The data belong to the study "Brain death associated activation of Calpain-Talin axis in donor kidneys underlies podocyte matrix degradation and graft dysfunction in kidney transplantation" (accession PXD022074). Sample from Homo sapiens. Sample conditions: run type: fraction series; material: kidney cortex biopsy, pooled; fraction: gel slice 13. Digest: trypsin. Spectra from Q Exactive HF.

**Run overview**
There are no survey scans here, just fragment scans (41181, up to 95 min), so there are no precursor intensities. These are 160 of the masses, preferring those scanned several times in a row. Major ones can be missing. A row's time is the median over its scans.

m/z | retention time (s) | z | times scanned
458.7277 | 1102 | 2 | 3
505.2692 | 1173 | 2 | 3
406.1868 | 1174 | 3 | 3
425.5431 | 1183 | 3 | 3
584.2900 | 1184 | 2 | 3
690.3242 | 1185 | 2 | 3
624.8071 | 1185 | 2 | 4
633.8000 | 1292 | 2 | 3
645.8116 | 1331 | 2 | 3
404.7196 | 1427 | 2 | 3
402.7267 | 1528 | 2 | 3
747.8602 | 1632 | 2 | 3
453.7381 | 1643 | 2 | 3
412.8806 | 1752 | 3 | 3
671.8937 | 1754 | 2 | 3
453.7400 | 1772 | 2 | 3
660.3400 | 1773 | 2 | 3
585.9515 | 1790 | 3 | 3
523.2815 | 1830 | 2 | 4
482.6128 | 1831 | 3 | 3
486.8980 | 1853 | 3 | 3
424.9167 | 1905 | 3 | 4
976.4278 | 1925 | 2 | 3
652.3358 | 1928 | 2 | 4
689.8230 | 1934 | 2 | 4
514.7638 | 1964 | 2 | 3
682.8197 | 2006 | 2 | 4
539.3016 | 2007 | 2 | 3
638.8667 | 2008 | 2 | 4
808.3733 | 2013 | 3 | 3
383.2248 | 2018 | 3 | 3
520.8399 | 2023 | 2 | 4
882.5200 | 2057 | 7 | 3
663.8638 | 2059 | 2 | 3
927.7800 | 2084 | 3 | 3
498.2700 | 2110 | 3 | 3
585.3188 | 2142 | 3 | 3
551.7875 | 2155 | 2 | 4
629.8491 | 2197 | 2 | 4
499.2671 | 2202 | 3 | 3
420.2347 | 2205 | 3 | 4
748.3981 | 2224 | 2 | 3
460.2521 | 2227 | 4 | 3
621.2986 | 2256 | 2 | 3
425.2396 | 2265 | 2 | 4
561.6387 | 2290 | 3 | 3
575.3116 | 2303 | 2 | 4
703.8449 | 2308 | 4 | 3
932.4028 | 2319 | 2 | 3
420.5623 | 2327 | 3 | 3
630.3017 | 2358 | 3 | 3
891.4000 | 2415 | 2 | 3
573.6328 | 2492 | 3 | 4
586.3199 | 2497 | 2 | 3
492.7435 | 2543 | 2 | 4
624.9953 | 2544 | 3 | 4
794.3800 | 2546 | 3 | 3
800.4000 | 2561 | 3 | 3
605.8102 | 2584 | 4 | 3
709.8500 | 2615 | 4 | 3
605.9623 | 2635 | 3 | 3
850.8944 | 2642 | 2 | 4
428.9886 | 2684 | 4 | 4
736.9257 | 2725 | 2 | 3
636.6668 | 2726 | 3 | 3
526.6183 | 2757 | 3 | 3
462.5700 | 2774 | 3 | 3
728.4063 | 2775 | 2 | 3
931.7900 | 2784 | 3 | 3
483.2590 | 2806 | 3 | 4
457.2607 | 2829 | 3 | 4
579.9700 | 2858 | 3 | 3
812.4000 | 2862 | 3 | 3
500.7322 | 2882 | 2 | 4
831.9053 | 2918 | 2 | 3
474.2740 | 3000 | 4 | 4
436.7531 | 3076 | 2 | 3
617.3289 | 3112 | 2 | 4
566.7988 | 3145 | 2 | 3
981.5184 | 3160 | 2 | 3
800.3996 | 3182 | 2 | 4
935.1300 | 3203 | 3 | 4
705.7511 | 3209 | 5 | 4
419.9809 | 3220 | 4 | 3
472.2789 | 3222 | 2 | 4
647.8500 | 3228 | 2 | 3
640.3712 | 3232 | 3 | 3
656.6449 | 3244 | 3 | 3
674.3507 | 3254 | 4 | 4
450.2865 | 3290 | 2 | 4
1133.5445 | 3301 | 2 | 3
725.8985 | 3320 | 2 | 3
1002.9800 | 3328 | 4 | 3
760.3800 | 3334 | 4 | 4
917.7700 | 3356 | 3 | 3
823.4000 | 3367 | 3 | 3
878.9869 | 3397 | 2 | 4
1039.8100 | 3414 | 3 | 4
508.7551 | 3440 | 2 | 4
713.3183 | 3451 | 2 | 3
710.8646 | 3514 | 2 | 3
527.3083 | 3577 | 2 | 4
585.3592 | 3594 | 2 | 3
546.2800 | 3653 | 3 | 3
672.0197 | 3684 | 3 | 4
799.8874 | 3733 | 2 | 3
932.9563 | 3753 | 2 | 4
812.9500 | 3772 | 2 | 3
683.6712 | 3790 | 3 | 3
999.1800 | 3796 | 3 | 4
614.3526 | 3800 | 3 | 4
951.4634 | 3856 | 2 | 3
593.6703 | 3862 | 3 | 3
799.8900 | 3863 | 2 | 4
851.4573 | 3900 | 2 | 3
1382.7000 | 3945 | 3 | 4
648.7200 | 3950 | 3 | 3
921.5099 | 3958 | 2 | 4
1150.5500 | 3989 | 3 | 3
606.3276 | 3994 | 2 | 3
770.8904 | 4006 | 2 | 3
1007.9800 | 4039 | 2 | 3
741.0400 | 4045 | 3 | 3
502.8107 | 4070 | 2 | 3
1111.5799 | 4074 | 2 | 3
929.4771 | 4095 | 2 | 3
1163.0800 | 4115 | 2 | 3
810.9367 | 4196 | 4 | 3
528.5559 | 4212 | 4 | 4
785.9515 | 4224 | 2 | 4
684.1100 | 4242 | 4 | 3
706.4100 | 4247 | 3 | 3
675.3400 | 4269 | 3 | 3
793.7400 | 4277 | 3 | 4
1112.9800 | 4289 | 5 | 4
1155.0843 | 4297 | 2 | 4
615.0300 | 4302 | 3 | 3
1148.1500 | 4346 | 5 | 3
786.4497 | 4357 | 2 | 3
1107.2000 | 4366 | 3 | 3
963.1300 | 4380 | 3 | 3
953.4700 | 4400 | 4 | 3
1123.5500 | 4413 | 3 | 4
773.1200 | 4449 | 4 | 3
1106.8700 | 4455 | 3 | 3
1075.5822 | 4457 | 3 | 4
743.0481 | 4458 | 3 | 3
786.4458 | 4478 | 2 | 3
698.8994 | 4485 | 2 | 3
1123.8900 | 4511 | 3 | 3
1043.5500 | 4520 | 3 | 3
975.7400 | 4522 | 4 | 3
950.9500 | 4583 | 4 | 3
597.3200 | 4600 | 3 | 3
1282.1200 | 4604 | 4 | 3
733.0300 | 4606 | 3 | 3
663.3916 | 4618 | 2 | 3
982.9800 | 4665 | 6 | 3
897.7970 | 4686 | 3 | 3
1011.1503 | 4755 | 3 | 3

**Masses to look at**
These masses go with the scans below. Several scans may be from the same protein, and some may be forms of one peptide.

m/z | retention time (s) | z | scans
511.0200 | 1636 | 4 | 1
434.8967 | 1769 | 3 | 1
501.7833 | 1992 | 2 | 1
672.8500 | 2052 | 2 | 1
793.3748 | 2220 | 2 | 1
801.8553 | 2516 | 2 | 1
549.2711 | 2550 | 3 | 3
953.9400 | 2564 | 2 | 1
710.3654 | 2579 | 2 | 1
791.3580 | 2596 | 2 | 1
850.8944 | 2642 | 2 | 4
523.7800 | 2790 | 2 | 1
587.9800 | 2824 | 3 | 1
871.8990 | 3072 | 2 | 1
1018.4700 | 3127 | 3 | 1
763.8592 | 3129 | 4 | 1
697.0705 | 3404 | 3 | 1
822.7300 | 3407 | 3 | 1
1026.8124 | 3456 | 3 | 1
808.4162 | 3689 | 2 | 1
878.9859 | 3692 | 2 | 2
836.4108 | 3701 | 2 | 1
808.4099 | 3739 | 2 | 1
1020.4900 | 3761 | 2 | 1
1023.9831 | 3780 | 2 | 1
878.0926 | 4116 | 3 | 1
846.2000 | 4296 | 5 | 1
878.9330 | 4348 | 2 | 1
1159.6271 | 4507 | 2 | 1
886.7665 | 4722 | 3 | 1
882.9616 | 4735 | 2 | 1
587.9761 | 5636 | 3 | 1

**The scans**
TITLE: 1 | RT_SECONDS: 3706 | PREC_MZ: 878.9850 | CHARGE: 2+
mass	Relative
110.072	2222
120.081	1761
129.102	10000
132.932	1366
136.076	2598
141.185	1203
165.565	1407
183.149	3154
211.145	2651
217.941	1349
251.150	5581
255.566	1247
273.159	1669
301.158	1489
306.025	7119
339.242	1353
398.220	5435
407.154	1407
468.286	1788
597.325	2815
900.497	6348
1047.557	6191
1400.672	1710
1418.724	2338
Annotated peaks:
- y8, 900.497
- y9 +F, 1047.557
- y12 +EEI, 1418.724
- b2 +(+26)-IA, 211.145
- b3 +K, 339.242
- b4 +E, 468.286
- b5 +E, 597.325
- y1-H2O, 129.102
- a2, 183.149
- imm(F), 120.081
Putative peptide: (+26)-IAKEEIFGPVQQIMK
Probability: 0.35
Other candidates: none
From: Aldehyde dehydrogenase 1A1 (ALDH1A1, P00352), if the peptide is right

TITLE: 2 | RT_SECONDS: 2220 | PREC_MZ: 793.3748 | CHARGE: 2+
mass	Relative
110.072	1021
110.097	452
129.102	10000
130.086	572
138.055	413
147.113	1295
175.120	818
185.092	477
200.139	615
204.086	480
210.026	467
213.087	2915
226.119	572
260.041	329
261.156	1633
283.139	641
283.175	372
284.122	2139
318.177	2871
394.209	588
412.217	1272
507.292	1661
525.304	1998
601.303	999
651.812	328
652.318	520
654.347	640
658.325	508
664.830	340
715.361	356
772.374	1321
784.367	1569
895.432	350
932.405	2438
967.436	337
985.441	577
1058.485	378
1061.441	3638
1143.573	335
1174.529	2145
Annotated peaks:
- y1 +K, 147.113
- y2 +N, 261.156
- y3 +G, 318.177
- y5 +PW, 601.303
- y6 +G, 658.325
- y7 +G, 715.361
- y8 +G, 772.374
- y9 +C(cam), 932.405
- y10 +E, 1061.441
- y11 +L, 1174.529
- y12 2+ +K, 651.812
- b2 +(+26)-EG, 213.087
- b3 +A, 284.122
- b4 +K, 412.217
- b5 +L, 525.304
- b6 +E, 654.347
- b10, 985.441
- y1-H2O, 129.102
- y1-NH3, 130.086
- b4-H2O, 394.209
- b5-H2O, 507.292
- b10-H2O, 967.436
- a2, 185.092
- prec-H2O 2+, 784.367
- int. AK, 200.139
- y12 2+ iso1, 652.318
Putative peptide: (+26)-EGAKLEC(cam)GGGPWGNK
Probability: 0.90
Other candidates: none
From: Aldehyde dehydrogenase 1A1 (ALDH1A1, P00352)

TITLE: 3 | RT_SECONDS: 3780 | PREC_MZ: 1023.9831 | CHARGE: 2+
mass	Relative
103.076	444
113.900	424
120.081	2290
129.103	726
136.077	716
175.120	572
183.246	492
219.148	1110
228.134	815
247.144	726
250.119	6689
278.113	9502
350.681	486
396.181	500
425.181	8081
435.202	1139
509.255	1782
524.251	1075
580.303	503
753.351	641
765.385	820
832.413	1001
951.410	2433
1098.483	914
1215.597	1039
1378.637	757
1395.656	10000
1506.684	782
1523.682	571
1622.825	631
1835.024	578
Annotated peaks:
- y1 +R, 175.120
- y3 +EM, 435.202
- y8, 951.410
- y9 +F, 1098.483
- y12 +PTV, 1395.656
- b2 +(cam)-GY, 278.113
- b3 +F, 425.181
- b4 +V, 524.251
- y12-NH3, 1378.637
- y13-NH3, 1506.684
- y13-H2O 2+, 753.351
- a2, 250.119
- int. FV-CO, 219.148
- int. VQ, 228.134
- int. FV, 247.144
- imm(F), 120.081
- imm(Y), 136.077
Putative peptide: (cam)-GYFVQPTVFSNVTDEMR
Probability: 0.70
Other candidates: none
From: Aldehyde dehydrogenase 1A1 (ALDH1A1, P00352), if the peptide is right

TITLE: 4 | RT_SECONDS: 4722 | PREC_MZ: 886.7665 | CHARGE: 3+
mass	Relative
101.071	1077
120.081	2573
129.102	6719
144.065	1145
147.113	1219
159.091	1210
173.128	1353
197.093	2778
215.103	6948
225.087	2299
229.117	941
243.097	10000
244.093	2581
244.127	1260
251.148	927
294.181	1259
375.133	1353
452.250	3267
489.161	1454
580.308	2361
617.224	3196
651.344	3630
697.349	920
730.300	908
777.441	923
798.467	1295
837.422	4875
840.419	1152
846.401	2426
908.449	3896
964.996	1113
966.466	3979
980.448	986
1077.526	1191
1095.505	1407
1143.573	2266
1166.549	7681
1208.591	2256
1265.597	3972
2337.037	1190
Annotated peaks:
- y1 +K, 147.113
- y2 +F, 294.181
- y4 +GT, 452.250
- y5 +Q, 580.308
- y6 +A, 651.344
- y7 +W, 837.422
- y8 +E, 966.466
- y9 +E, 1095.505
- y10 +A, 1166.549
- y16 2+, 908.449
- y17 2+ +L, 964.996
- y21 2+, 1208.591
- b2 +(ac)-AE, 243.097
- b4 +MD, 489.161
- b5 +Q, 617.224
- b6 +I, 730.300
- b8 +LH, 980.448
- b12 2+, 697.349
- y1-H2O, 129.102
- b2-H2O, 225.087
- a2, 215.103
- int. LD, 229.117
- int. DQ, 244.093
- int. DK, 244.127
- int. LH, 251.148
- int. MDQ, 375.133
- imm(Q), 101.071
- imm(F), 120.081
- imm(W), 159.091
Putative peptide: (ac)-AEMDQILHGLDKVAEEWAQGTFK
Probability: 0.80
Other candidates: none
From: Argininosuccinate lyase (ASL, P04424), if the peptide is right

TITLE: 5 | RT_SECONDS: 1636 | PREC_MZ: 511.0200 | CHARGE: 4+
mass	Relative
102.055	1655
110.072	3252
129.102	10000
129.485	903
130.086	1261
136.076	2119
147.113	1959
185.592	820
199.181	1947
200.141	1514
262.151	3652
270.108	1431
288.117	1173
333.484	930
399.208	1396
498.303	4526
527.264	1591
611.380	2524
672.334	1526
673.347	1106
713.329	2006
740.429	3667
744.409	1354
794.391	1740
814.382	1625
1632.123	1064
Annotated peaks:
- y2 +SR, 262.151
- y3 +H, 399.208
- y4 +Q, 527.264
- y6 +GE, 713.329
- y7 +T, 814.382
- b4, 498.303
- b5 +L, 611.380
- b6 +E, 740.429
- int. DTA-H2O, 270.108
- int. DTA, 288.117
- imm(E), 102.055
- imm(H), 110.072
Putative peptide: RVLELEKDTAATGEQHSR picked at isotope +1
Probability: 0.90
Other candidates: none
From: Rab11 family-interacting protein 3 (RAB11FIP3, O75154)

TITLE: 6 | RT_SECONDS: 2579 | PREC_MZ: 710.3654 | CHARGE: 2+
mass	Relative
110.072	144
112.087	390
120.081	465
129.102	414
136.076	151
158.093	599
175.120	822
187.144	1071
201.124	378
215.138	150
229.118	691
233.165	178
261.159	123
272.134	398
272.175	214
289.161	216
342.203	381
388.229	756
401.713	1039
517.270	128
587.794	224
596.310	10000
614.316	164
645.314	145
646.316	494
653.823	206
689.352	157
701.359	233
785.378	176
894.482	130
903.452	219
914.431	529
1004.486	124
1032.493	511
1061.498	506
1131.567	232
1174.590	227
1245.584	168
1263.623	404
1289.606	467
Annotated peaks:
- y1 +R, 175.120
- y3 +GG, 289.161
- y4 +V, 388.229
- y5 +E, 517.270
- y6 +E, 646.316
- y7 2+ +R, 401.713
- y10 2+ +LFE, 596.310
- y11 2+ +D, 653.823
- b2 +ID, 229.118
- b3 +L, 342.203
- b7, 903.452
- b8 +E, 1032.493
- b9 +V, 1131.567
- y1-NH3, 158.093
- y3-NH3, 272.134
- y7-NH3, 785.378
- y8-NH3, 914.431
- y9-NH3, 1061.498
- y10-NH3, 1174.590
- y10-NH3 2+, 587.794
- y11-NH3, 1289.606
- y11-NH3 2+, 645.314
- b11-H2O 2+, 614.316
- a2, 201.124
- prec-H2O 2+, 701.359
- int. LF-CO, 233.165
- int. LF, 261.159
- imm(R-NH3), 112.087
- imm(F), 120.081
Putative peptide: IDLFEREEVGGR
Probability: 0.99
Other candidates: none
From: Prenylcysteine oxidase 1 (PCYOX1, Q9UHG3)

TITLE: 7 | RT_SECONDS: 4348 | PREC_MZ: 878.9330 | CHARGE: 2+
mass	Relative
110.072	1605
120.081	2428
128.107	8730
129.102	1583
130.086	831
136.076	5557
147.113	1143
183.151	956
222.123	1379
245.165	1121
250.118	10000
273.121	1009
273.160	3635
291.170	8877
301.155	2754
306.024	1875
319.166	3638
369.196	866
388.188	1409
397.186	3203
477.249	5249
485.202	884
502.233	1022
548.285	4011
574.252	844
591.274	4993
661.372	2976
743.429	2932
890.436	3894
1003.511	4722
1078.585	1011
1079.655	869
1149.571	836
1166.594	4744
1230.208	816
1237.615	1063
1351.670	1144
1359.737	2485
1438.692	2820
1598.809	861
Annotated peaks:
- y1 +K, 147.113
- y4 +GC(cam)I, 477.249
- y5 +A, 548.285
- y6 +L, 661.372
- y8 +ND, 890.436
- y9 +L, 1003.511
- y10 +Y, 1166.594
- y11 +A, 1237.615
- y12 +N, 1351.670
- y13 +S, 1438.692
- b2 +(ac)-LY, 319.166
- b5 +SNA, 591.274
- y1-H2O, 129.102
- y1-NH3, 130.086
- y10-NH3, 1149.571
- b2-H2O, 301.155
- b3-H2O, 388.188
- b4-H2O, 502.233
- b5-NH3, 574.252
- a1, 128.107
- a2, 291.170
- int. SNA, 273.121
- imm(Y), 136.076
Putative peptide: (ac)-LYSNAYLNDLAGC(cam)IK
Probability: 0.65
Other candidates: none
From: Aldehyde dehydrogenase 1A1 (ALDH1A1, P00352), if the peptide is right

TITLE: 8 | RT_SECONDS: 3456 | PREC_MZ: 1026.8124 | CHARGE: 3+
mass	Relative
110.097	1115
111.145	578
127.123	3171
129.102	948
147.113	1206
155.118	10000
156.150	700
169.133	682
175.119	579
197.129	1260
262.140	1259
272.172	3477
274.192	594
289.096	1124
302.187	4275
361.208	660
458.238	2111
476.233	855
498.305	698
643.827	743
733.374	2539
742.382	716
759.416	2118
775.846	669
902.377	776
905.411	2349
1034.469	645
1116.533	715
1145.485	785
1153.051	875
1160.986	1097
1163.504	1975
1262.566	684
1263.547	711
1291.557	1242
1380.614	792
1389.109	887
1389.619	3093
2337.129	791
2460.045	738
Annotated peaks:
- y1 +K, 147.113
- y2 +D, 262.140
- y3 +V, 361.208
- y4 +D, 476.233
- y6 +KE, 733.374
- y8 +GD, 905.411
- y9 +E, 1034.469
- y10 +E, 1163.504
- y11 +V, 1262.566
- y13 2+ +C(cam)Q, 775.846
- y24 2+, 1389.109
- b1 +(+26)-K, 155.118
- b2 +F, 302.187
- b4 +PV, 498.305
- b6 +FN, 759.416
- b11 2+, 643.827
- y1-H2O, 129.102
- y10-H2O, 1145.485
- y24-NH3 2+, 1380.614
- b6-NH3, 742.382
- a1, 127.123
- a2, 274.192
- int. PV-CO, 169.133
- int. PV, 197.129
- int. C(cam)Q, 289.096
- int. PVFN, 458.238
Putative peptide: (+26)-KFPVFNPATEEELC(cam)QVEEGDKEDVDK
Probability: 0.90
Other candidates: none
From: Aldehyde dehydrogenase 1A1 (ALDH1A1, P00352)

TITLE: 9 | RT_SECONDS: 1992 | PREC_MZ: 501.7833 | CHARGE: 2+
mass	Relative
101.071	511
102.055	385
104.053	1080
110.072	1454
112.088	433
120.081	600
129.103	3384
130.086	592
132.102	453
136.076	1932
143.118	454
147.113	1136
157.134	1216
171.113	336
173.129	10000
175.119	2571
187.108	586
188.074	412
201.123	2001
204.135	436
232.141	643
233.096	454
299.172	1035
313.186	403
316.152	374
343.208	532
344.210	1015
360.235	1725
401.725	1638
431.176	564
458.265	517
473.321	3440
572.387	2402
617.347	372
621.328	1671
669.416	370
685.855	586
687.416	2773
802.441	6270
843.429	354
Annotated peaks:
- y1 +R, 175.119
- y2 +K(cam), 360.235
- y3 +I, 473.321
- y4 +V, 572.387
- y5 +D, 687.416
- y5 2+, 344.210
- y6 +D, 802.441
- y6 2+, 401.725
- y7 2+ +L, 458.265
- b2 +SL, 201.123
- b3 +D, 316.152
- b4 +D, 431.176
- y2-NH3, 343.208
- y5-H2O, 669.416
- a2, 173.129
- imm(R-NH3), 112.088
Putative peptide: SLDDVIK(cam)R
Probability: 0.75
Other candidates: none
From: Aldehyde dehydrogenase 1A1 (ALDH1A1, P00352), if the peptide is right

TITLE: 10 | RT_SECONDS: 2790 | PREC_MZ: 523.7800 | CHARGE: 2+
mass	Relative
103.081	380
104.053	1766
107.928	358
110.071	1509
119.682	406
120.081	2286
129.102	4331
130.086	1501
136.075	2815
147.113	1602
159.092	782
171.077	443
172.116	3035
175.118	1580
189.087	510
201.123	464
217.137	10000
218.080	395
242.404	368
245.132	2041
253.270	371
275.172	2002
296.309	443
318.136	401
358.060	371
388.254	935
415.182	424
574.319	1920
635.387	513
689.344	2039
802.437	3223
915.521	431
Annotated peaks:
- y1 +K, 147.113
- y3 +GA, 275.172
- y4 +I, 388.254
- y6 +GE, 574.319
- y7 +D, 689.344
- y8 +L, 802.437
- y9 +L, 915.521
- b2 +ML, 245.132
- y1-H2O, 129.102
- y1-NH3, 130.086
- y2-NH3, 201.123
- a2, 217.137
- int. LDGE, 415.182
- imm(M), 104.053
Putative peptide: MLLDGEIGAK
Probability: 0.99
Other candidates: none
From: Alpha-aminoadipic semialdehyde synthase, mitochondrial (AASS, Q9UDR5)

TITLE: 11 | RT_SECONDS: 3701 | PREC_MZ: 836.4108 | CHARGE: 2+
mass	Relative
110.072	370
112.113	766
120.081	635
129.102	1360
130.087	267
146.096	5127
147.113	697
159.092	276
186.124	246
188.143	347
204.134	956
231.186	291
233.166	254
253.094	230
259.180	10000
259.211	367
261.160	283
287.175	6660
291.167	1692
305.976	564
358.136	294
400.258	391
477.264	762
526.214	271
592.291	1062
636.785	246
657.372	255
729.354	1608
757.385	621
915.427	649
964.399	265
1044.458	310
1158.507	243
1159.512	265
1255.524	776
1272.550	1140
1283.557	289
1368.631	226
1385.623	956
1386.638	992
Annotated peaks:
- y1 +K, 147.113
- y2 +G, 204.134
- y3 +S, 291.167
- y5 +SV, 477.264
- y6 +D, 592.291
- y7 +H, 729.354
- y8 +W, 915.427
- y9 +E, 1044.458
- y10 +N, 1158.507
- y11 +N, 1272.550
- y11 2+, 636.785
- y12 +I, 1385.623
- b2 +(+26)-IF, 287.175
- b3 +I, 400.258
- b6 +NNE, 757.385
- y1-H2O, 129.102
- y1-NH3, 130.087
- y2-H2O, 186.124
- y11-NH3, 1255.524
- y12-NH3, 1368.631
- a1, 112.113
- a2, 259.180
- int. FI-CO, 233.166
- int. HD, 253.094
- int. FI, 261.160
- int. NNE, 358.136
- imm(H), 110.072
- imm(F), 120.081
- imm(W), 159.092
- y10 iso1, 1159.512
- y12 iso1, 1386.638
Putative peptide: (+26)-IFINNEWHDSVSGK
Probability: 0.85
Other candidates: none
From: Aldehyde dehydrogenase 1A1 (ALDH1A1, P00352)

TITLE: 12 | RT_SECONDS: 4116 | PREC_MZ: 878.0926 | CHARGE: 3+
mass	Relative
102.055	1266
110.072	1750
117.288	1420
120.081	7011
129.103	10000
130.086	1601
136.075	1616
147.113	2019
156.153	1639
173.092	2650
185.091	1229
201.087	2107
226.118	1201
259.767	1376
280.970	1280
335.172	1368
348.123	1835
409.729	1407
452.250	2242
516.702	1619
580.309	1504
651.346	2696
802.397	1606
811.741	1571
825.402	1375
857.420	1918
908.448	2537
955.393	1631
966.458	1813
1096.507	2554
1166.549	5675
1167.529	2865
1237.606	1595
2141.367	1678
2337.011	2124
Annotated peaks:
- y1 +K, 147.113
- y4 +GTF, 452.250
- y5 +Q, 580.309
- y6 +A, 651.346
- y10, 1166.549
- y16 2+, 908.448
- b2 +AE, 201.087
- b3 +M(ox), 348.123
- y1-H2O, 129.103
- y1-NH3, 130.086
- b15-NH3 2+, 825.402
- a2, 173.092
- imm(E), 102.055
- imm(H), 110.072
- imm(F), 120.081
Putative peptide: AEM(ox)DQILHGLDKVAEEWAQGTFK
Probability: 0.90
Other candidates: none
From: Argininosuccinate lyase (ASL, P04424)

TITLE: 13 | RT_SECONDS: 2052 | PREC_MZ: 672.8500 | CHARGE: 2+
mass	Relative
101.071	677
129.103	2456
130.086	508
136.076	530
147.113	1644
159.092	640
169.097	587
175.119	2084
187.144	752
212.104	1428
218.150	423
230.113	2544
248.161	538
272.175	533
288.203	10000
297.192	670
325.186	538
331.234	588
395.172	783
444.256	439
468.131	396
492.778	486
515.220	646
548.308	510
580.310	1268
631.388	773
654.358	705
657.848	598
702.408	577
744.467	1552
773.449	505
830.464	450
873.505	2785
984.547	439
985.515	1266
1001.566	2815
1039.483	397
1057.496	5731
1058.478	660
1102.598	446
Annotated peaks:
- y1 +R, 175.119
- y2 +L, 288.203
- y6, 702.408
- y7 +Q, 830.464
- b4, 515.220
- b9, 1057.496
- b9-H2O, 1039.483
- imm(Q), 101.071
Putative peptide: (ac)-SRNDQVVTDLR
Probability: 0.30
Other candidates: none
From: Argininosuccinate lyase (ASL, P04424), if the peptide is right

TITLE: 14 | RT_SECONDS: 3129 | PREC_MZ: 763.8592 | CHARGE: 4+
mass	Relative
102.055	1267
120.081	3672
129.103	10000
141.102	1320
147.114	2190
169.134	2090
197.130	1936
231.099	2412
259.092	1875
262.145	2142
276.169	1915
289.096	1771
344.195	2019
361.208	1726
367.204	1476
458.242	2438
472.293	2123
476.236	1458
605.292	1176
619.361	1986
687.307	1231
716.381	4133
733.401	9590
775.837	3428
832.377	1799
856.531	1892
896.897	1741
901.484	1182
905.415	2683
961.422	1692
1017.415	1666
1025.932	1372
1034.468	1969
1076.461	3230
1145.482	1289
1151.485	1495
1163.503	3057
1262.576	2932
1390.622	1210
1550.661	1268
Against scan 8, the neutral mass is about 26.01 Da lighter. The peaks in common include that scan's y2, y3, y4, y8, y9, y10, y11 and y13 2+. Moved by the same mass: that scan's b4 to 472.293, b6 to 733.401.
Annotated peaks:
- y1 +K, 147.114
- y2 +D, 262.145
- y3 +V, 361.208
- y4 +D, 476.236
- y8, 905.415
- y9 +E, 1034.468
- y10 +E, 1163.503
- y11 +V, 1262.576
- y12 +Q, 1390.622
- y13 +C(cam), 1550.661
- y13 2+, 775.837
- y14 2+ +L, 832.377
- y15 2+ +E, 896.897
- y16 2+ +E, 961.422
- y17 2+ +E, 1025.932
- y18 2+ +T, 1076.461
- b2 +KF, 276.169
- b4 +PV, 472.293
- b5 +F, 619.361
- b6 +N, 733.401
- b6 2+, 367.204
- b8 +PA, 901.484
- y1-H2O, 129.103
- y10-H2O, 1145.482
- y12-NH3 2+, 687.307
- y17-NH3 2+, 1017.415
- y20-H2O 2+, 1151.485
- b6-NH3, 716.381
- int. PV-CO, 169.134
- int. PV, 197.130
- int. TE, 231.099
- int. EE, 259.092
- int. C(cam)Q, 289.096
- int. FPV, 344.195
- int. PVFN, 458.242
- imm(E), 102.055
- imm(F), 120.081
Putative peptide: KFPVFNPATEEELC(cam)QVEEGDKEDVDK
Probability: 0.99
Other candidates: none
From: Aldehyde dehydrogenase 1A1 (ALDH1A1, P00352)

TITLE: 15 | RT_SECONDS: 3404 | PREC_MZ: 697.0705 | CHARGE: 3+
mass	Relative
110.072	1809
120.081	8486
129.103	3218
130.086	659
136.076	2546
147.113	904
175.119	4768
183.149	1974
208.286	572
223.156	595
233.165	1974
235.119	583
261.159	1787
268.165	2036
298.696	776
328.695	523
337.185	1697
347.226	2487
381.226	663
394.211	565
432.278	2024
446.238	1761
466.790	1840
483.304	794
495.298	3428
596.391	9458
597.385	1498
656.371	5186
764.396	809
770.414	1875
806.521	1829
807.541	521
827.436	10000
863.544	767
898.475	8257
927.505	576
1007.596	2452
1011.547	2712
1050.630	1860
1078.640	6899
Annotated peaks:
- y1 +R, 175.119
- y4 +GVD, 446.238
- y6 +PL, 656.371
- y6 2+, 328.695
- y7 +N, 770.414
- y8 +G, 827.436
- y9 +A, 898.475
- y10 +I, 1011.547
- b4, 483.304
- b5 +L, 596.391
- b5 2+, 298.696
- b6 2+ +P, 347.226
- b7 +L, 806.521
- b8 +G, 863.544
- b8 2+, 432.278
- b10 +SG, 1007.596
- b11 +A, 1078.640
- b9-H2O 2+, 466.790
- b10-H2O 2+, 495.298
- int. PLG, 268.165
Putative peptide: RINVLPLGSGAIAGNPLGVDR
Probability: 0.99
Other candidates: none
From: Argininosuccinate lyase (ASL, P04424)

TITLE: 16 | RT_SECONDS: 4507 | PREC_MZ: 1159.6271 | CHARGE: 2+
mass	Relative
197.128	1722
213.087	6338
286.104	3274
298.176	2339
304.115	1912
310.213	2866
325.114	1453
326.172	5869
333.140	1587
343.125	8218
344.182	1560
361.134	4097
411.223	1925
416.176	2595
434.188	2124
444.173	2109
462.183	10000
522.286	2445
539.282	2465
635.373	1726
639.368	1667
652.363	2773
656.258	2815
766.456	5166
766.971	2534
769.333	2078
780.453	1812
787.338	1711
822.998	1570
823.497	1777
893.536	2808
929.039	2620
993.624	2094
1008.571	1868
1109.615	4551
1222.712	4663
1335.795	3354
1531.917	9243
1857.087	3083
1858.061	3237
Annotated peaks:
- y3 +YTK, 411.223
- y4 +Q, 539.282
- y5 +I, 652.363
- y6 +K, 780.453
- y7 +L, 893.536
- y8 +D, 1008.571
- y9 +T, 1109.615
- y10 +L, 1222.712
- y11 +L, 1335.795
- y13 +PV, 1531.917
- y13 2+, 766.456
- y14 2+ +L, 822.998
- y16 +PD, 1857.087
- y16 2+, 929.039
- b3 +(ac)-SSS, 304.115
- b4 +G, 361.134
- b5 +T, 462.183
- b8 +PDL, 787.338
- b3-H2O, 286.104
- b4-H2O, 343.125
- b5-H2O, 444.173
- b7-H2O, 656.258
- b8-H2O, 769.333
- a4, 333.140
- a5, 434.188
- int. PV, 197.128
- int. PD, 213.087
- int. LPV, 310.213
- int. PDL, 326.172
- int. PDLPVL, 635.373
- int. PVLLTD, 639.368
- y14 2+ iso1, 823.497
Putative peptide: (ac)-SSSGTPDLPVLLTDLKIQYTK
Probability: 0.99
Other candidates: none
From: Aldehyde dehydrogenase 1A1 (ALDH1A1, P00352)

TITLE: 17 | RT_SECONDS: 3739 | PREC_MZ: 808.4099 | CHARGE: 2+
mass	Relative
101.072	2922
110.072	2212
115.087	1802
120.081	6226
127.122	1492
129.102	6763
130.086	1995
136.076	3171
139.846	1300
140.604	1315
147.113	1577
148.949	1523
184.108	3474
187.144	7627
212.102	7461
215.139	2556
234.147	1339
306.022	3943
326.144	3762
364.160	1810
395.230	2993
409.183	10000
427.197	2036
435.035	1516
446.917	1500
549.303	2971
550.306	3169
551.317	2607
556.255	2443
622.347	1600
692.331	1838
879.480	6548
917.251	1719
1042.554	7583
Annotated peaks:
- y1 +K, 147.113
- y3 +FT, 395.230
- y5 +GV, 551.317
- y6 +A, 622.347
- y9 +GLS, 879.480
- y10 +Y, 1042.554
- b2 +(+26)-AN, 212.102
- b3 +N, 326.144
- b4 +T, 427.197
- y1-H2O, 129.102
- y1-NH3, 130.086
- b4-H2O, 409.183
- b5-H2O, 556.255
- a2, 184.108
- imm(F), 120.081
- imm(Y), 136.076
Putative peptide: (+26)-ANNTFYGLSAGVFTK
Probability: 0.90
Other candidates: none
From: Aldehyde dehydrogenase 1A1 (ALDH1A1, P00352)

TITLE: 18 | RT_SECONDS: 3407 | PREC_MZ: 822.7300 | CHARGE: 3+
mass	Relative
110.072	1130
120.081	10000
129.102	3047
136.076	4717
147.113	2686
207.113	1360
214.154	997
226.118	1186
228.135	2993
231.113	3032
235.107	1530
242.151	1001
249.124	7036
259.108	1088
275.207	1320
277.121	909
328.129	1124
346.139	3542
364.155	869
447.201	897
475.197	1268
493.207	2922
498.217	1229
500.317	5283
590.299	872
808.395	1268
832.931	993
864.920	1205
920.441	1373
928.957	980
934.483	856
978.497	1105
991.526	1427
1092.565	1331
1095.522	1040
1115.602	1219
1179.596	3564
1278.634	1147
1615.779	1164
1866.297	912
Annotated peaks:
- y1 +K, 147.113
- y2 +K, 275.207
- y4 +PQ, 500.317
- y9, 991.526
- y10 +T, 1092.565
- y11 +S, 1179.596
- y11 2+, 590.299
- y15, 1615.779
- y15 2+, 808.395
- y16 2+ +L, 864.920
- y17 2+ +Q, 928.957
- y18 2+ +V, 978.497
- y20 2+ +SF, 1095.522
- b2 +EF, 277.121
- b3 +S, 364.155
- y1-H2O, 129.102
- y4-NH3 2+, 242.151
- y11-CH4SO, 1115.602
- y16-CH4SO 2+, 832.931
- b2-H2O, 259.108
- b3-H2O, 346.139
- b4-H2O, 493.207
- b8-H2O, 920.441
- a2, 249.124
- int. FS-CO, 207.113
- int. PQ, 226.118
- int. VQ, 228.135
- int. FS, 235.107
- imm(F), 120.081
- imm(Y), 136.076
Putative peptide: EFSFVQLSDAYSTGSSLM(ox)PQKK
Probability: 0.99
Other candidates: none
From: Argininosuccinate lyase (ASL, P04424)

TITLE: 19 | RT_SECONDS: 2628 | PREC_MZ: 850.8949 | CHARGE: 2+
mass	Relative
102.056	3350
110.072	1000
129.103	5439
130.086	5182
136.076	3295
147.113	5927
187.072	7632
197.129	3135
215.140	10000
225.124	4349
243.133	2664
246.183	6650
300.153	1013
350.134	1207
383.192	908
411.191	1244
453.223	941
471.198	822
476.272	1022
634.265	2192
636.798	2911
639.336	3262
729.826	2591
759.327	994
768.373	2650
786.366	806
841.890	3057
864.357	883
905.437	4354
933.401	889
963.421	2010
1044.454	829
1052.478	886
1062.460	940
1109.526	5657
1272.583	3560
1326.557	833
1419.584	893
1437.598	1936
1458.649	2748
Annotated peaks:
- y1 +K, 147.113
- y2 +V, 246.183
- y4 +TE, 476.272
- y5 +Y, 639.336
- y6 +E, 768.373
- y7 +H, 905.437
- y7 2+, 453.223
- y9 +GF, 1109.526
- y10 +Y, 1272.583
- y10 2+, 636.798
- y12 +GE, 1458.649
- y12 2+, 729.826
- y13 2+ +L, 786.366
- b2 +EL, 243.133
- b3 +G, 300.153
- b8, 933.401
- b9 +E, 1062.460
- b11 +YT, 1326.557
- y1-H2O, 129.103
- y1-NH3, 130.086
- b2-H2O, 225.124
- b4-H2O, 411.191
- b9-H2O, 1044.454
- b12-H2O, 1437.598
- a1, 102.056
- a2, 215.140
- prec-H2O 2+, 841.890
- int. GE, 187.072
- int. GEY, 350.134
- int. GFHE, 471.198
- imm(H), 110.072
- imm(Y), 136.076
Putative peptide: ELGEYGFHEYTEVK
Probability: 0.99
Other candidates: none
From: Aldehyde dehydrogenase 1A1 (ALDH1A1, P00352)

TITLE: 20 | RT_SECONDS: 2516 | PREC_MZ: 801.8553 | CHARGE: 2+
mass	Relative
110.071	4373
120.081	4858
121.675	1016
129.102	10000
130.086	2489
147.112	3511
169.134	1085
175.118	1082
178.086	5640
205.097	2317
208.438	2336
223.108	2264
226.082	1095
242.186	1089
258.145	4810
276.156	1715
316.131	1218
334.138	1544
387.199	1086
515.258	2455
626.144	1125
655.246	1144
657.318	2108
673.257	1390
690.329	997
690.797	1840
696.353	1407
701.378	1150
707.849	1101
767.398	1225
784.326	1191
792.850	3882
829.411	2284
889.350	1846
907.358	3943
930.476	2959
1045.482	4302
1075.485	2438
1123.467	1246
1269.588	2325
Annotated peaks:
- y1 +K, 147.112
- y2 +E, 276.156
- y6, 696.353
- y7 +A, 767.398
- y9 +DY, 1045.482
- y11 +SH, 1269.588
- b2 +(ac)-YQ, 334.138
- b5 +SHD, 673.257
- b7 +YA, 907.358
- y1-H2O, 129.102
- y1-NH3, 130.086
- y2-H2O, 258.145
- y12-NH3 2+, 690.797
- b2-H2O, 316.131
- b5-H2O, 655.246
- b7-H2O, 889.350
- b9-H2O, 1123.467
- a1, 178.086
- prec-H2O 2+, 792.850
- imm(H), 110.071
- imm(F), 120.081
Putative peptide: (ac)-YQSHDYAFSSVEK
Probability: 0.90
Other candidates: none
From: Prenylcysteine oxidase 1 (PCYOX1, Q9UHG3)

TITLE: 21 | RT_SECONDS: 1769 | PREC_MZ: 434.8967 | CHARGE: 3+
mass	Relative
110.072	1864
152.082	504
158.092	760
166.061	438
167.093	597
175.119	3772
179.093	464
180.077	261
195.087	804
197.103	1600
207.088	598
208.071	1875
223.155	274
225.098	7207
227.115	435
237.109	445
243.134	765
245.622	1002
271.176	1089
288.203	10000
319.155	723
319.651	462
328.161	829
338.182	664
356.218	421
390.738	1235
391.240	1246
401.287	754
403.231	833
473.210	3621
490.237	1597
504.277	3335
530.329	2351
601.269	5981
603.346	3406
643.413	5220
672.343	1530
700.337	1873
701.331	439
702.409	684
Annotated peaks:
- y1 +R, 175.119
- y2 +L, 288.203
- y3 +D, 403.231
- y4 +T, 504.277
- y5 +V, 603.346
- y6 +V, 702.409
- b4, 473.210
- b4 2+, 237.109
- b5 +Q, 601.269
- b6 +V, 700.337
- y1-NH3, 158.092
- y2-NH3, 271.176
- b2-NH3, 227.115
- a6, 672.343
Putative peptide: SRNDQVVTDLR
Probability: 0.99
Other candidates: none
From: Argininosuccinate lyase (ASL, P04424)

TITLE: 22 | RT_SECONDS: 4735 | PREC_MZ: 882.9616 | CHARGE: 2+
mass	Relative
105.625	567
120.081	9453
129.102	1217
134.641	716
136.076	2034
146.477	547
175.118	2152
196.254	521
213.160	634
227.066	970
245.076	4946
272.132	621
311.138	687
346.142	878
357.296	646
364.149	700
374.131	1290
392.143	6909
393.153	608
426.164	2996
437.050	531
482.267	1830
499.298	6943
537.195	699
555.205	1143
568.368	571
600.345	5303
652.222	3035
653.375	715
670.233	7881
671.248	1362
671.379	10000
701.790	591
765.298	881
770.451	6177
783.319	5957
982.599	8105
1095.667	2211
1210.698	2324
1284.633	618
Annotated peaks:
- y1 +R, 175.118
- y4 +PLN, 499.298
- y5 +T, 600.345
- y6 +A, 671.379
- y7 +V, 770.451
- y9 +VL, 982.599
- y10 +I, 1095.667
- y11 +D, 1210.698
- b2 +(ac)-SD, 245.076
- b3 +F, 392.143
- b4 +Y, 555.205
- b5 +D, 670.233
- b6 +I, 783.319
- y2-NH3, 272.132
- y4-NH3, 482.267
- y6-H2O, 653.375
- b2-H2O, 227.066
- b3-H2O, 374.131
- b4-H2O, 537.195
- b5-H2O, 652.222
- b6-H2O, 765.298
- a3, 364.149
- int. IV, 213.160
- int. FY, 311.138
- int. DFY, 426.164
- imm(F), 120.081
- imm(Y), 136.076
Putative peptide: (ac)-SDFYDIVLVATPLNR
Probability: 0.85
Other candidates: none
From: Prenylcysteine oxidase 1 (PCYOX1, Q9UHG3)

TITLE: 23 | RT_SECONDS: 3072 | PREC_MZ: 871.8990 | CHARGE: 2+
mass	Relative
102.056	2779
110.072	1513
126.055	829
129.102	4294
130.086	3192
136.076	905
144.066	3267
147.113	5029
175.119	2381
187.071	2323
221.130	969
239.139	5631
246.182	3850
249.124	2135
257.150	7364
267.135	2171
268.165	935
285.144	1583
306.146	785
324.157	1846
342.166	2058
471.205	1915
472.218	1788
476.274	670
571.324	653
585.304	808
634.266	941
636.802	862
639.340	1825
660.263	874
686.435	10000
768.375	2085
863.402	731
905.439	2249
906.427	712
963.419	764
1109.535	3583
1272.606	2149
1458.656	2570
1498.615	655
Relative to scan 19, this peptide measures about 42.01 Da heavier. The peaks in common include that scan's y4, y5, y6, y7, y9, y10, y10 2+ and y12. Shifted by that mass: that scan's b2 to 285.144, b3 to 342.166.
Annotated peaks:
- y1 +K, 147.113
- y2 +V, 246.182
- y4 +TE, 476.274
- y5 +Y, 639.340
- y6 +E, 768.375
- y7 +H, 905.439
- y9 +GF, 1109.535
- y10 +Y, 1272.606
- y10 2+, 636.802
- y12 +GE, 1458.656
- b2 +(ac)-EL, 285.144
- b3 +G, 342.166
- b4 +E, 471.205
- b5 +Y, 634.266
- y1-H2O, 129.102
- y1-NH3, 130.086
- b2-H2O, 267.135
- b3-H2O, 324.157
- a1, 144.066
- a2, 257.150
- prec-NH3 2+, 863.402
- int. GE, 187.071
- imm(E), 102.056
- imm(H), 110.072
- imm(Y), 136.076
Putative peptide: (ac)-ELGEYGFHEYTEVK
Probability: 0.70
Other candidates: none
From: Aldehyde dehydrogenase 1A1 (ALDH1A1, P00352), if the peptide is right

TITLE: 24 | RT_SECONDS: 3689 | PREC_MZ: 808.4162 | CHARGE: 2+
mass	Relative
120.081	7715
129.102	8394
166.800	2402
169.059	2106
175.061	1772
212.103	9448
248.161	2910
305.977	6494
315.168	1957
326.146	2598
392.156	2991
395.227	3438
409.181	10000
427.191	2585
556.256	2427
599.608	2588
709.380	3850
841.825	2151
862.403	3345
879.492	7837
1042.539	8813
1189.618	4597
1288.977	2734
The same precursor as scan 17. The peaks in common include that scan's b2, b3, b4, y3, y9 and y10.
Annotated peaks:
- y2 +TK, 248.161
- y3 +F, 395.227
- y7, 709.380
- y9 +GL, 879.492
- y10 +Y, 1042.539
- y11 +F, 1189.618
- b2 +(+26)-AN, 212.103
- b3 +N, 326.146
- b4 +T, 427.191
- y1-H2O, 129.102
- b4-H2O, 409.181
- b5-H2O, 556.256
- imm(F), 120.081
Putative peptide: (+26)-ANNTFYGLSAGVFTK
Probability: 0.85
Other candidates: none
From: Aldehyde dehydrogenase 1A1 (ALDH1A1, P00352)

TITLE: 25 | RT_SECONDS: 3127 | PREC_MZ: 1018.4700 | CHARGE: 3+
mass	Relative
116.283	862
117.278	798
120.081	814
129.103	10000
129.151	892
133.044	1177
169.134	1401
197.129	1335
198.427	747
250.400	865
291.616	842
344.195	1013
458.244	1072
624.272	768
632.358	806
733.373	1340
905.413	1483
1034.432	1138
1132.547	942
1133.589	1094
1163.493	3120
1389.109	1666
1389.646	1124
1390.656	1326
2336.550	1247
Annotated peaks:
- y6, 733.373
- y8 +GD, 905.413
- y10 +EE, 1163.493
- y24 2+, 1389.109
- b12, 1389.646
- int. FPV, 344.195
- imm(F), 120.081
- b12 iso1, 1390.656
Putative peptide: KFPVFNPATEEELC(cam)QVEEGDKEDVDK picked at isotope +1
Probability: 0.30
Other candidates: KFPVFN(deam)PATEEELC(cam)QVEEGDKEDVDK - 0.20
From: Aldehyde dehydrogenase 1A1 (ALDH1A1, P00352), if the peptide is right

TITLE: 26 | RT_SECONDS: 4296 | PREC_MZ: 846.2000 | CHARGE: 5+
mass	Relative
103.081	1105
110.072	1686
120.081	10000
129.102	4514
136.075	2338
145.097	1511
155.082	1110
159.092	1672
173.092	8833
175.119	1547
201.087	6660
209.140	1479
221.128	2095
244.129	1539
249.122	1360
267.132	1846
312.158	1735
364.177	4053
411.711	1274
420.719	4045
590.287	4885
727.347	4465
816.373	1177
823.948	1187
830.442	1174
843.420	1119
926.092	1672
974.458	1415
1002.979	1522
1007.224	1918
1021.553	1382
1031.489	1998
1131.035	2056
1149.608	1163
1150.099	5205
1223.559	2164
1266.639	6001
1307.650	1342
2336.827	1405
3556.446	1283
Annotated peaks:
- y1 +R, 175.119
- y5, 590.287
- y6 +H, 727.347
- y6 2+, 364.177
- y7 2+ +I, 420.719
- y17 2+, 1002.979
- y18 2+ +G, 1031.489
- y20 2+ +AQ, 1131.035
- y21 3+ +W, 816.373
- y24 3+ +AEE, 926.092
- b2 +AE, 201.087
- b11, 1223.559
- y7-H2O 2+, 411.711
- b17-H2O 2+, 974.458
- a2, 173.092
- int. TF-CO, 221.128
- int. DK, 244.129
- int. TF, 249.122
- imm(H), 110.072
- imm(F), 120.081
- imm(W), 159.092
Putative peptide: AEMDQILHGLDKVAEEWAQGTFKLNSN(deam)DEDIHTANER picked at isotope +1
Probability: 0.45
Other candidates: AEMDQILHGLDKVAEEWAQGTFKLN(deam)SNDEDIHTANER picked at isotope +1 - 0.40
From: Argininosuccinate lyase (ASL, P04424)

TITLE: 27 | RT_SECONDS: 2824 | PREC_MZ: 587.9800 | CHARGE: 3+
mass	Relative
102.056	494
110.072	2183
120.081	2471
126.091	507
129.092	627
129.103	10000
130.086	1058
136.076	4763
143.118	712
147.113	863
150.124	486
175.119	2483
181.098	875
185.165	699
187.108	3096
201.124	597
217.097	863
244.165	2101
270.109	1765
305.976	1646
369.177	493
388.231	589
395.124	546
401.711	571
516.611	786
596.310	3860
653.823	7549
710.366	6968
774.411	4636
Compared with scan 6, the neutral mass is about 342.20 Da heavier. Recurring here: that scan's y1, y4, y7 2+, y10 2+ and y11 2+.
Annotated peaks:
- y1 +R, 175.119
- y4 +VGG, 388.231
- y7 2+ +REE, 401.711
- y10 2+ +LFE, 596.310
- y11 2+ +D, 653.823
- y12 2+ +I, 710.366
- y13 2+ +K, 774.411
- y13 3+, 516.611
- a2, 187.108
- imm(E), 102.056
- imm(F), 120.081
Putative peptide: DVKIDLFEREEVGGR
Probability: 0.90
Other candidates: none
From: Prenylcysteine oxidase 1 (PCYOX1, Q9UHG3)

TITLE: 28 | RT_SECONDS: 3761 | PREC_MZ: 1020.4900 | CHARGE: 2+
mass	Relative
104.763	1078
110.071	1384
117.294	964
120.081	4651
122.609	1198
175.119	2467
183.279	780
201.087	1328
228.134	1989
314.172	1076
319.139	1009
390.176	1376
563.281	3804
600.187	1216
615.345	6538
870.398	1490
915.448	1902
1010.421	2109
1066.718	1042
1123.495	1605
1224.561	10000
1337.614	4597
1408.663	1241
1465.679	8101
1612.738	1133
Annotated peaks:
- y1 +R, 175.119
- y5, 563.281
- y9, 1010.421
- y10 +L, 1123.495
- y11 +T, 1224.561
- y12 +I, 1337.614
- y13 +A, 1408.663
- y14 +G, 1465.679
- y15 +F, 1612.738
- b2 +AE, 201.087
- b3 +L, 314.172
- int. LN, 228.134
- int. NFG, 319.139
- int. NFGA, 390.176
- imm(F), 120.081
Putative peptide: AELNFGAITLNSMDATSER
Probability: 0.99
Other candidates: none
From: Argininosuccinate lyase (ASL, P04424)

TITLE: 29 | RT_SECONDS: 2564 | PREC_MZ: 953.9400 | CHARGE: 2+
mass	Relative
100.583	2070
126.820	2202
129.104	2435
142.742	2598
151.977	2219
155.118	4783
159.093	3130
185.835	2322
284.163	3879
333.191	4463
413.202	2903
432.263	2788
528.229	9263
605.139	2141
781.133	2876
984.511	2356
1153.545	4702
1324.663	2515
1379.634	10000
Annotated peaks:
- y2 +WK, 333.191
- y3 +V, 432.263
- y10, 1153.545
- y12 +PE, 1379.634
- b2 +(+26)-EK, 284.163
- b3 +E, 413.202
- b4 +D, 528.229
- imm(W), 159.093
Putative peptide: (+26)-EKEDPEPSTDGTYVWK
Probability: 0.40
Other candidates: none
From: Prenylcysteine oxidase 1 (PCYOX1, Q9UHG3), if the peptide is right

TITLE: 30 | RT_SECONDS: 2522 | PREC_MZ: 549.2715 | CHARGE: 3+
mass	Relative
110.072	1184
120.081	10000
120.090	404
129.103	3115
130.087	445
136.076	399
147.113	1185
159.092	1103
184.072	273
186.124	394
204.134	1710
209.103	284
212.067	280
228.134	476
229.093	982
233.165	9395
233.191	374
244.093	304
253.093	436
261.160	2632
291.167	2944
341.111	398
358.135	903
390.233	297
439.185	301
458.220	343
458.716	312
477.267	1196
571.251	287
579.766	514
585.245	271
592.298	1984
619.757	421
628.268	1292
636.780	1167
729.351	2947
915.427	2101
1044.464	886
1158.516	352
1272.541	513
Compared with scan 11, the neutral mass is about 26.01 Da lighter. Recurring here: that scan's y3, y5, y6, y7, y8, y9, y10 and y11 2+. Shifted by that mass: that scan's b2 to 261.160.
Annotated peaks:
- y1 +K, 147.113
- y2 +G, 204.134
- y3 +S, 291.167
- y4 +V, 390.233
- y5 +S, 477.267
- y6 +D, 592.298
- y7 +H, 729.351
- y8 +W, 915.427
- y8 2+, 458.220
- y9 +E, 1044.464
- y10 +N, 1158.516
- y10 2+, 579.766
- y11 2+ +N, 636.780
- b2 +IF, 261.160
- y1-H2O, 129.103
- y1-NH3, 130.087
- y2-H2O, 186.124
- y10-NH3 2+, 571.251
- y11-NH3 2+, 628.268
- a2, 233.165
- int. IN, 228.134
- int. NN, 229.093
- int. NE, 244.093
- int. HD, 253.093
- int. NNE, 358.135
- imm(H), 110.072
- imm(F), 120.081
- imm(W), 159.092
Putative peptide: IFINNEWHDSVSGK
Probability: 0.99
Other candidates: none
From: Aldehyde dehydrogenase 1A1 (ALDH1A1, P00352)

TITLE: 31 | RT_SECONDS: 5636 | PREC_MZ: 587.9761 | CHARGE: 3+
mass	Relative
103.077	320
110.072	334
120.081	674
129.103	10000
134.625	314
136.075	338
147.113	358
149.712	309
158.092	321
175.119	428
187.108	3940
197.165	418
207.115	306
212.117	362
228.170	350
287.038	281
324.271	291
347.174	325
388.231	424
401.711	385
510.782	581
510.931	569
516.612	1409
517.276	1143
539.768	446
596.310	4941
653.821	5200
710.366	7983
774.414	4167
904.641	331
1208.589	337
Same precursor as scan 27, but 47 min later. Shared peaks include scan 27's y1, y4, y7 2+, y10 2+, y11 2+, y12 2+, y13 2+ and y13 3+.
Annotated peaks:
- y1 +R, 175.119
- y4 +VGG, 388.231
- y5 +E, 517.276
- y7 2+ +RE, 401.711
- y9 2+ +FE, 539.768
- y10 2+ +L, 596.310
- y11 2+ +D, 653.821
- y12 2+ +I, 710.366
- y13 2+ +K, 774.414
- y13 3+, 516.612
- y1-NH3, 158.092
- a2, 187.108
- int. VK, 228.170
- imm(F), 120.081
Putative peptide: DVKIDLFEREEVGGR
Probability: 0.99
Other candidates: none
From: Prenylcysteine oxidase 1 (PCYOX1, Q9UHG3)

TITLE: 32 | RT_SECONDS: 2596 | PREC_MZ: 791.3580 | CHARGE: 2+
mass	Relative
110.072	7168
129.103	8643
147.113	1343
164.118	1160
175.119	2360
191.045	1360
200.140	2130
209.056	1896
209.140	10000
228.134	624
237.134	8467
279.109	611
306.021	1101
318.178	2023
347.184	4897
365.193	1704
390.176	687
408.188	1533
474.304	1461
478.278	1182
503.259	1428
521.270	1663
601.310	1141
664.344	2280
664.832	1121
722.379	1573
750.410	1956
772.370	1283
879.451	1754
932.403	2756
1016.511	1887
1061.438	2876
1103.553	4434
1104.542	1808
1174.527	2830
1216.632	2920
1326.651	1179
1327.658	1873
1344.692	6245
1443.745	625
Relative to scan 2, this peptide measures about 4.03 Da lighter. Shared peaks include that scan's y1, y3, y5, y8, y9, y10 and y11. Shifted by that mass: scan 2's b2 to 209.056, b4 to 408.188, b5 to 521.270.
Annotated peaks:
- y1 +K, 147.113
- y3 +GN, 318.178
- y5 +PW, 601.310
- y8 +GGG, 772.370
- y9 +C(cam), 932.403
- y10 +E, 1061.438
- y11 +L, 1174.527
- b2 +E(na)G, 209.056
- b4 +AK, 408.188
- b5 +L, 521.270
- y1-H2O, 129.103
- b2-H2O, 191.045
- b4-H2O, 390.176
- b5-H2O, 503.259
Putative peptide: EGAKLEC(cam)GGGPWGNK, carrying a sodium ion in place of a proton (+21.982 Da) at an undetermined site
Probability: 0.90
Other candidates: none
From: Aldehyde dehydrogenase 1A1 (ALDH1A1, P00352)

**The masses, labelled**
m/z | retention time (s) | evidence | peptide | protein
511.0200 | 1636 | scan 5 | RVLELEKDTAATGEQHSR picked at isotope +1 | RAB11FIP3
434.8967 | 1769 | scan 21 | SRNDQVVTDLR | ASL
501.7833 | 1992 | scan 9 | SLDDVIK(cam)R (uncertain) | ALDH1A1, if the peptide is right
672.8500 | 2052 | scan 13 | (ac)-SRNDQVVTDLR (only a guess) | ASL, if the peptide is right
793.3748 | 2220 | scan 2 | (+26)-EGAKLEC(cam)GGGPWGNK | ALDH1A1
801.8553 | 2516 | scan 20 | (ac)-YQSHDYAFSSVEK | PCYOX1
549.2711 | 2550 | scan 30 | IFINNEWHDSVSGK | ALDH1A1
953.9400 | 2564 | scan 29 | (+26)-EKEDPEPSTDGTYVWK (only a guess) | PCYOX1, if the peptide is right
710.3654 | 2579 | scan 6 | IDLFEREEVGGR | PCYOX1
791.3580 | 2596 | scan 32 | EGAKLEC(cam)GGGPWGNK and a sodium ion in place of a proton (+21.982 Da), position not fixed by the fragments | ALDH1A1
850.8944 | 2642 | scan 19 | ELGEYGFHEYTEVK | ALDH1A1
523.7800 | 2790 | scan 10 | MLLDGEIGAK | AASS
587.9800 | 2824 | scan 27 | DVKIDLFEREEVGGR | PCYOX1
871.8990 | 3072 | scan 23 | (ac)-ELGEYGFHEYTEVK (uncertain) | ALDH1A1, if the peptide is right
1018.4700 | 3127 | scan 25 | KFPVFNPATEEELC(cam)QVEEGDKEDVDK picked at isotope +1 (only a guess) | ALDH1A1, if the peptide is right
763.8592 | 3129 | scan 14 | KFPVFNPATEEELC(cam)QVEEGDKEDVDK | ALDH1A1
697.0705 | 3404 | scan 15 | RINVLPLGSGAIAGNPLGVDR | ASL
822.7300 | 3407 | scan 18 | EFSFVQLSDAYSTGSSLM(ox)PQKK | ASL
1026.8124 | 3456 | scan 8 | (+26)-KFPVFNPATEEELC(cam)QVEEGDKEDVDK | ALDH1A1
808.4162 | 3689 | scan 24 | (+26)-ANNTFYGLSAGVFTK | ALDH1A1
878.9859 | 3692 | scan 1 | (+26)-IAKEEIFGPVQQIMK (only a guess) | ALDH1A1, if the peptide is right
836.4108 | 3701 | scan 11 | (+26)-IFINNEWHDSVSGK | ALDH1A1
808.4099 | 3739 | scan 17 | (+26)-ANNTFYGLSAGVFTK | ALDH1A1
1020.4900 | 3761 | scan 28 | AELNFGAITLNSMDATSER | ASL
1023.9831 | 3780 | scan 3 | (cam)-GYFVQPTVFSNVTDEMR (uncertain) | ALDH1A1, if the peptide is right
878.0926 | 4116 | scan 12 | AEM(ox)DQILHGLDKVAEEWAQGTFK | ASL
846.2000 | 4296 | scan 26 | AEMDQILHGLDKVAEEWAQGTFKLNSN(deam)DEDIHTANER picked at isotope +1 (uncertain) | ASL
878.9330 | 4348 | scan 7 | (ac)-LYSNAYLNDLAGC(cam)IK (uncertain) | ALDH1A1, if the peptide is right
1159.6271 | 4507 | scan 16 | (ac)-SSSGTPDLPVLLTDLKIQYTK | ALDH1A1
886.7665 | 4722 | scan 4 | (ac)-AEMDQILHGLDKVAEEWAQGTFK (uncertain) | ASL, if the peptide is right
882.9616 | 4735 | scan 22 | (ac)-SDFYDIVLVATPLNR | PCYOX1
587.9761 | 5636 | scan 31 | DVKIDLFEREEVGGR | PCYOX1

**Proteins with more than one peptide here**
- Scans 2, 8, 11, 14, 16, 17, 19, 24, 30 and 32: 6 peptides of Aldehyde dehydrogenase 1A1 (ALDH1A1, P00352). These scans cover residues 2-62, 364-378, 421-435 and 477-490 of its 501 residues. Scans 1, 3, 7, 9, 23 and 25 may belong here too.
- Scans 6, 20, 22, 27 and 31: 4 peptides of Prenylcysteine oxidase 1 (PCYOX1, Q9UHG3). These scans cover residues 60-74, 169-181 and 305-319 of its 505 residues. Scan 29 may belong here too.
- Scans 12, 15, 18, 21, 26 and 28: 6 peptides of Argininosuccinate lyase (ASL, P04424). These scans cover residues 58-94, 112-122, 193-213, 218-236 and 267-288 of its 464 residues. Scans 4 and 13 may belong here too.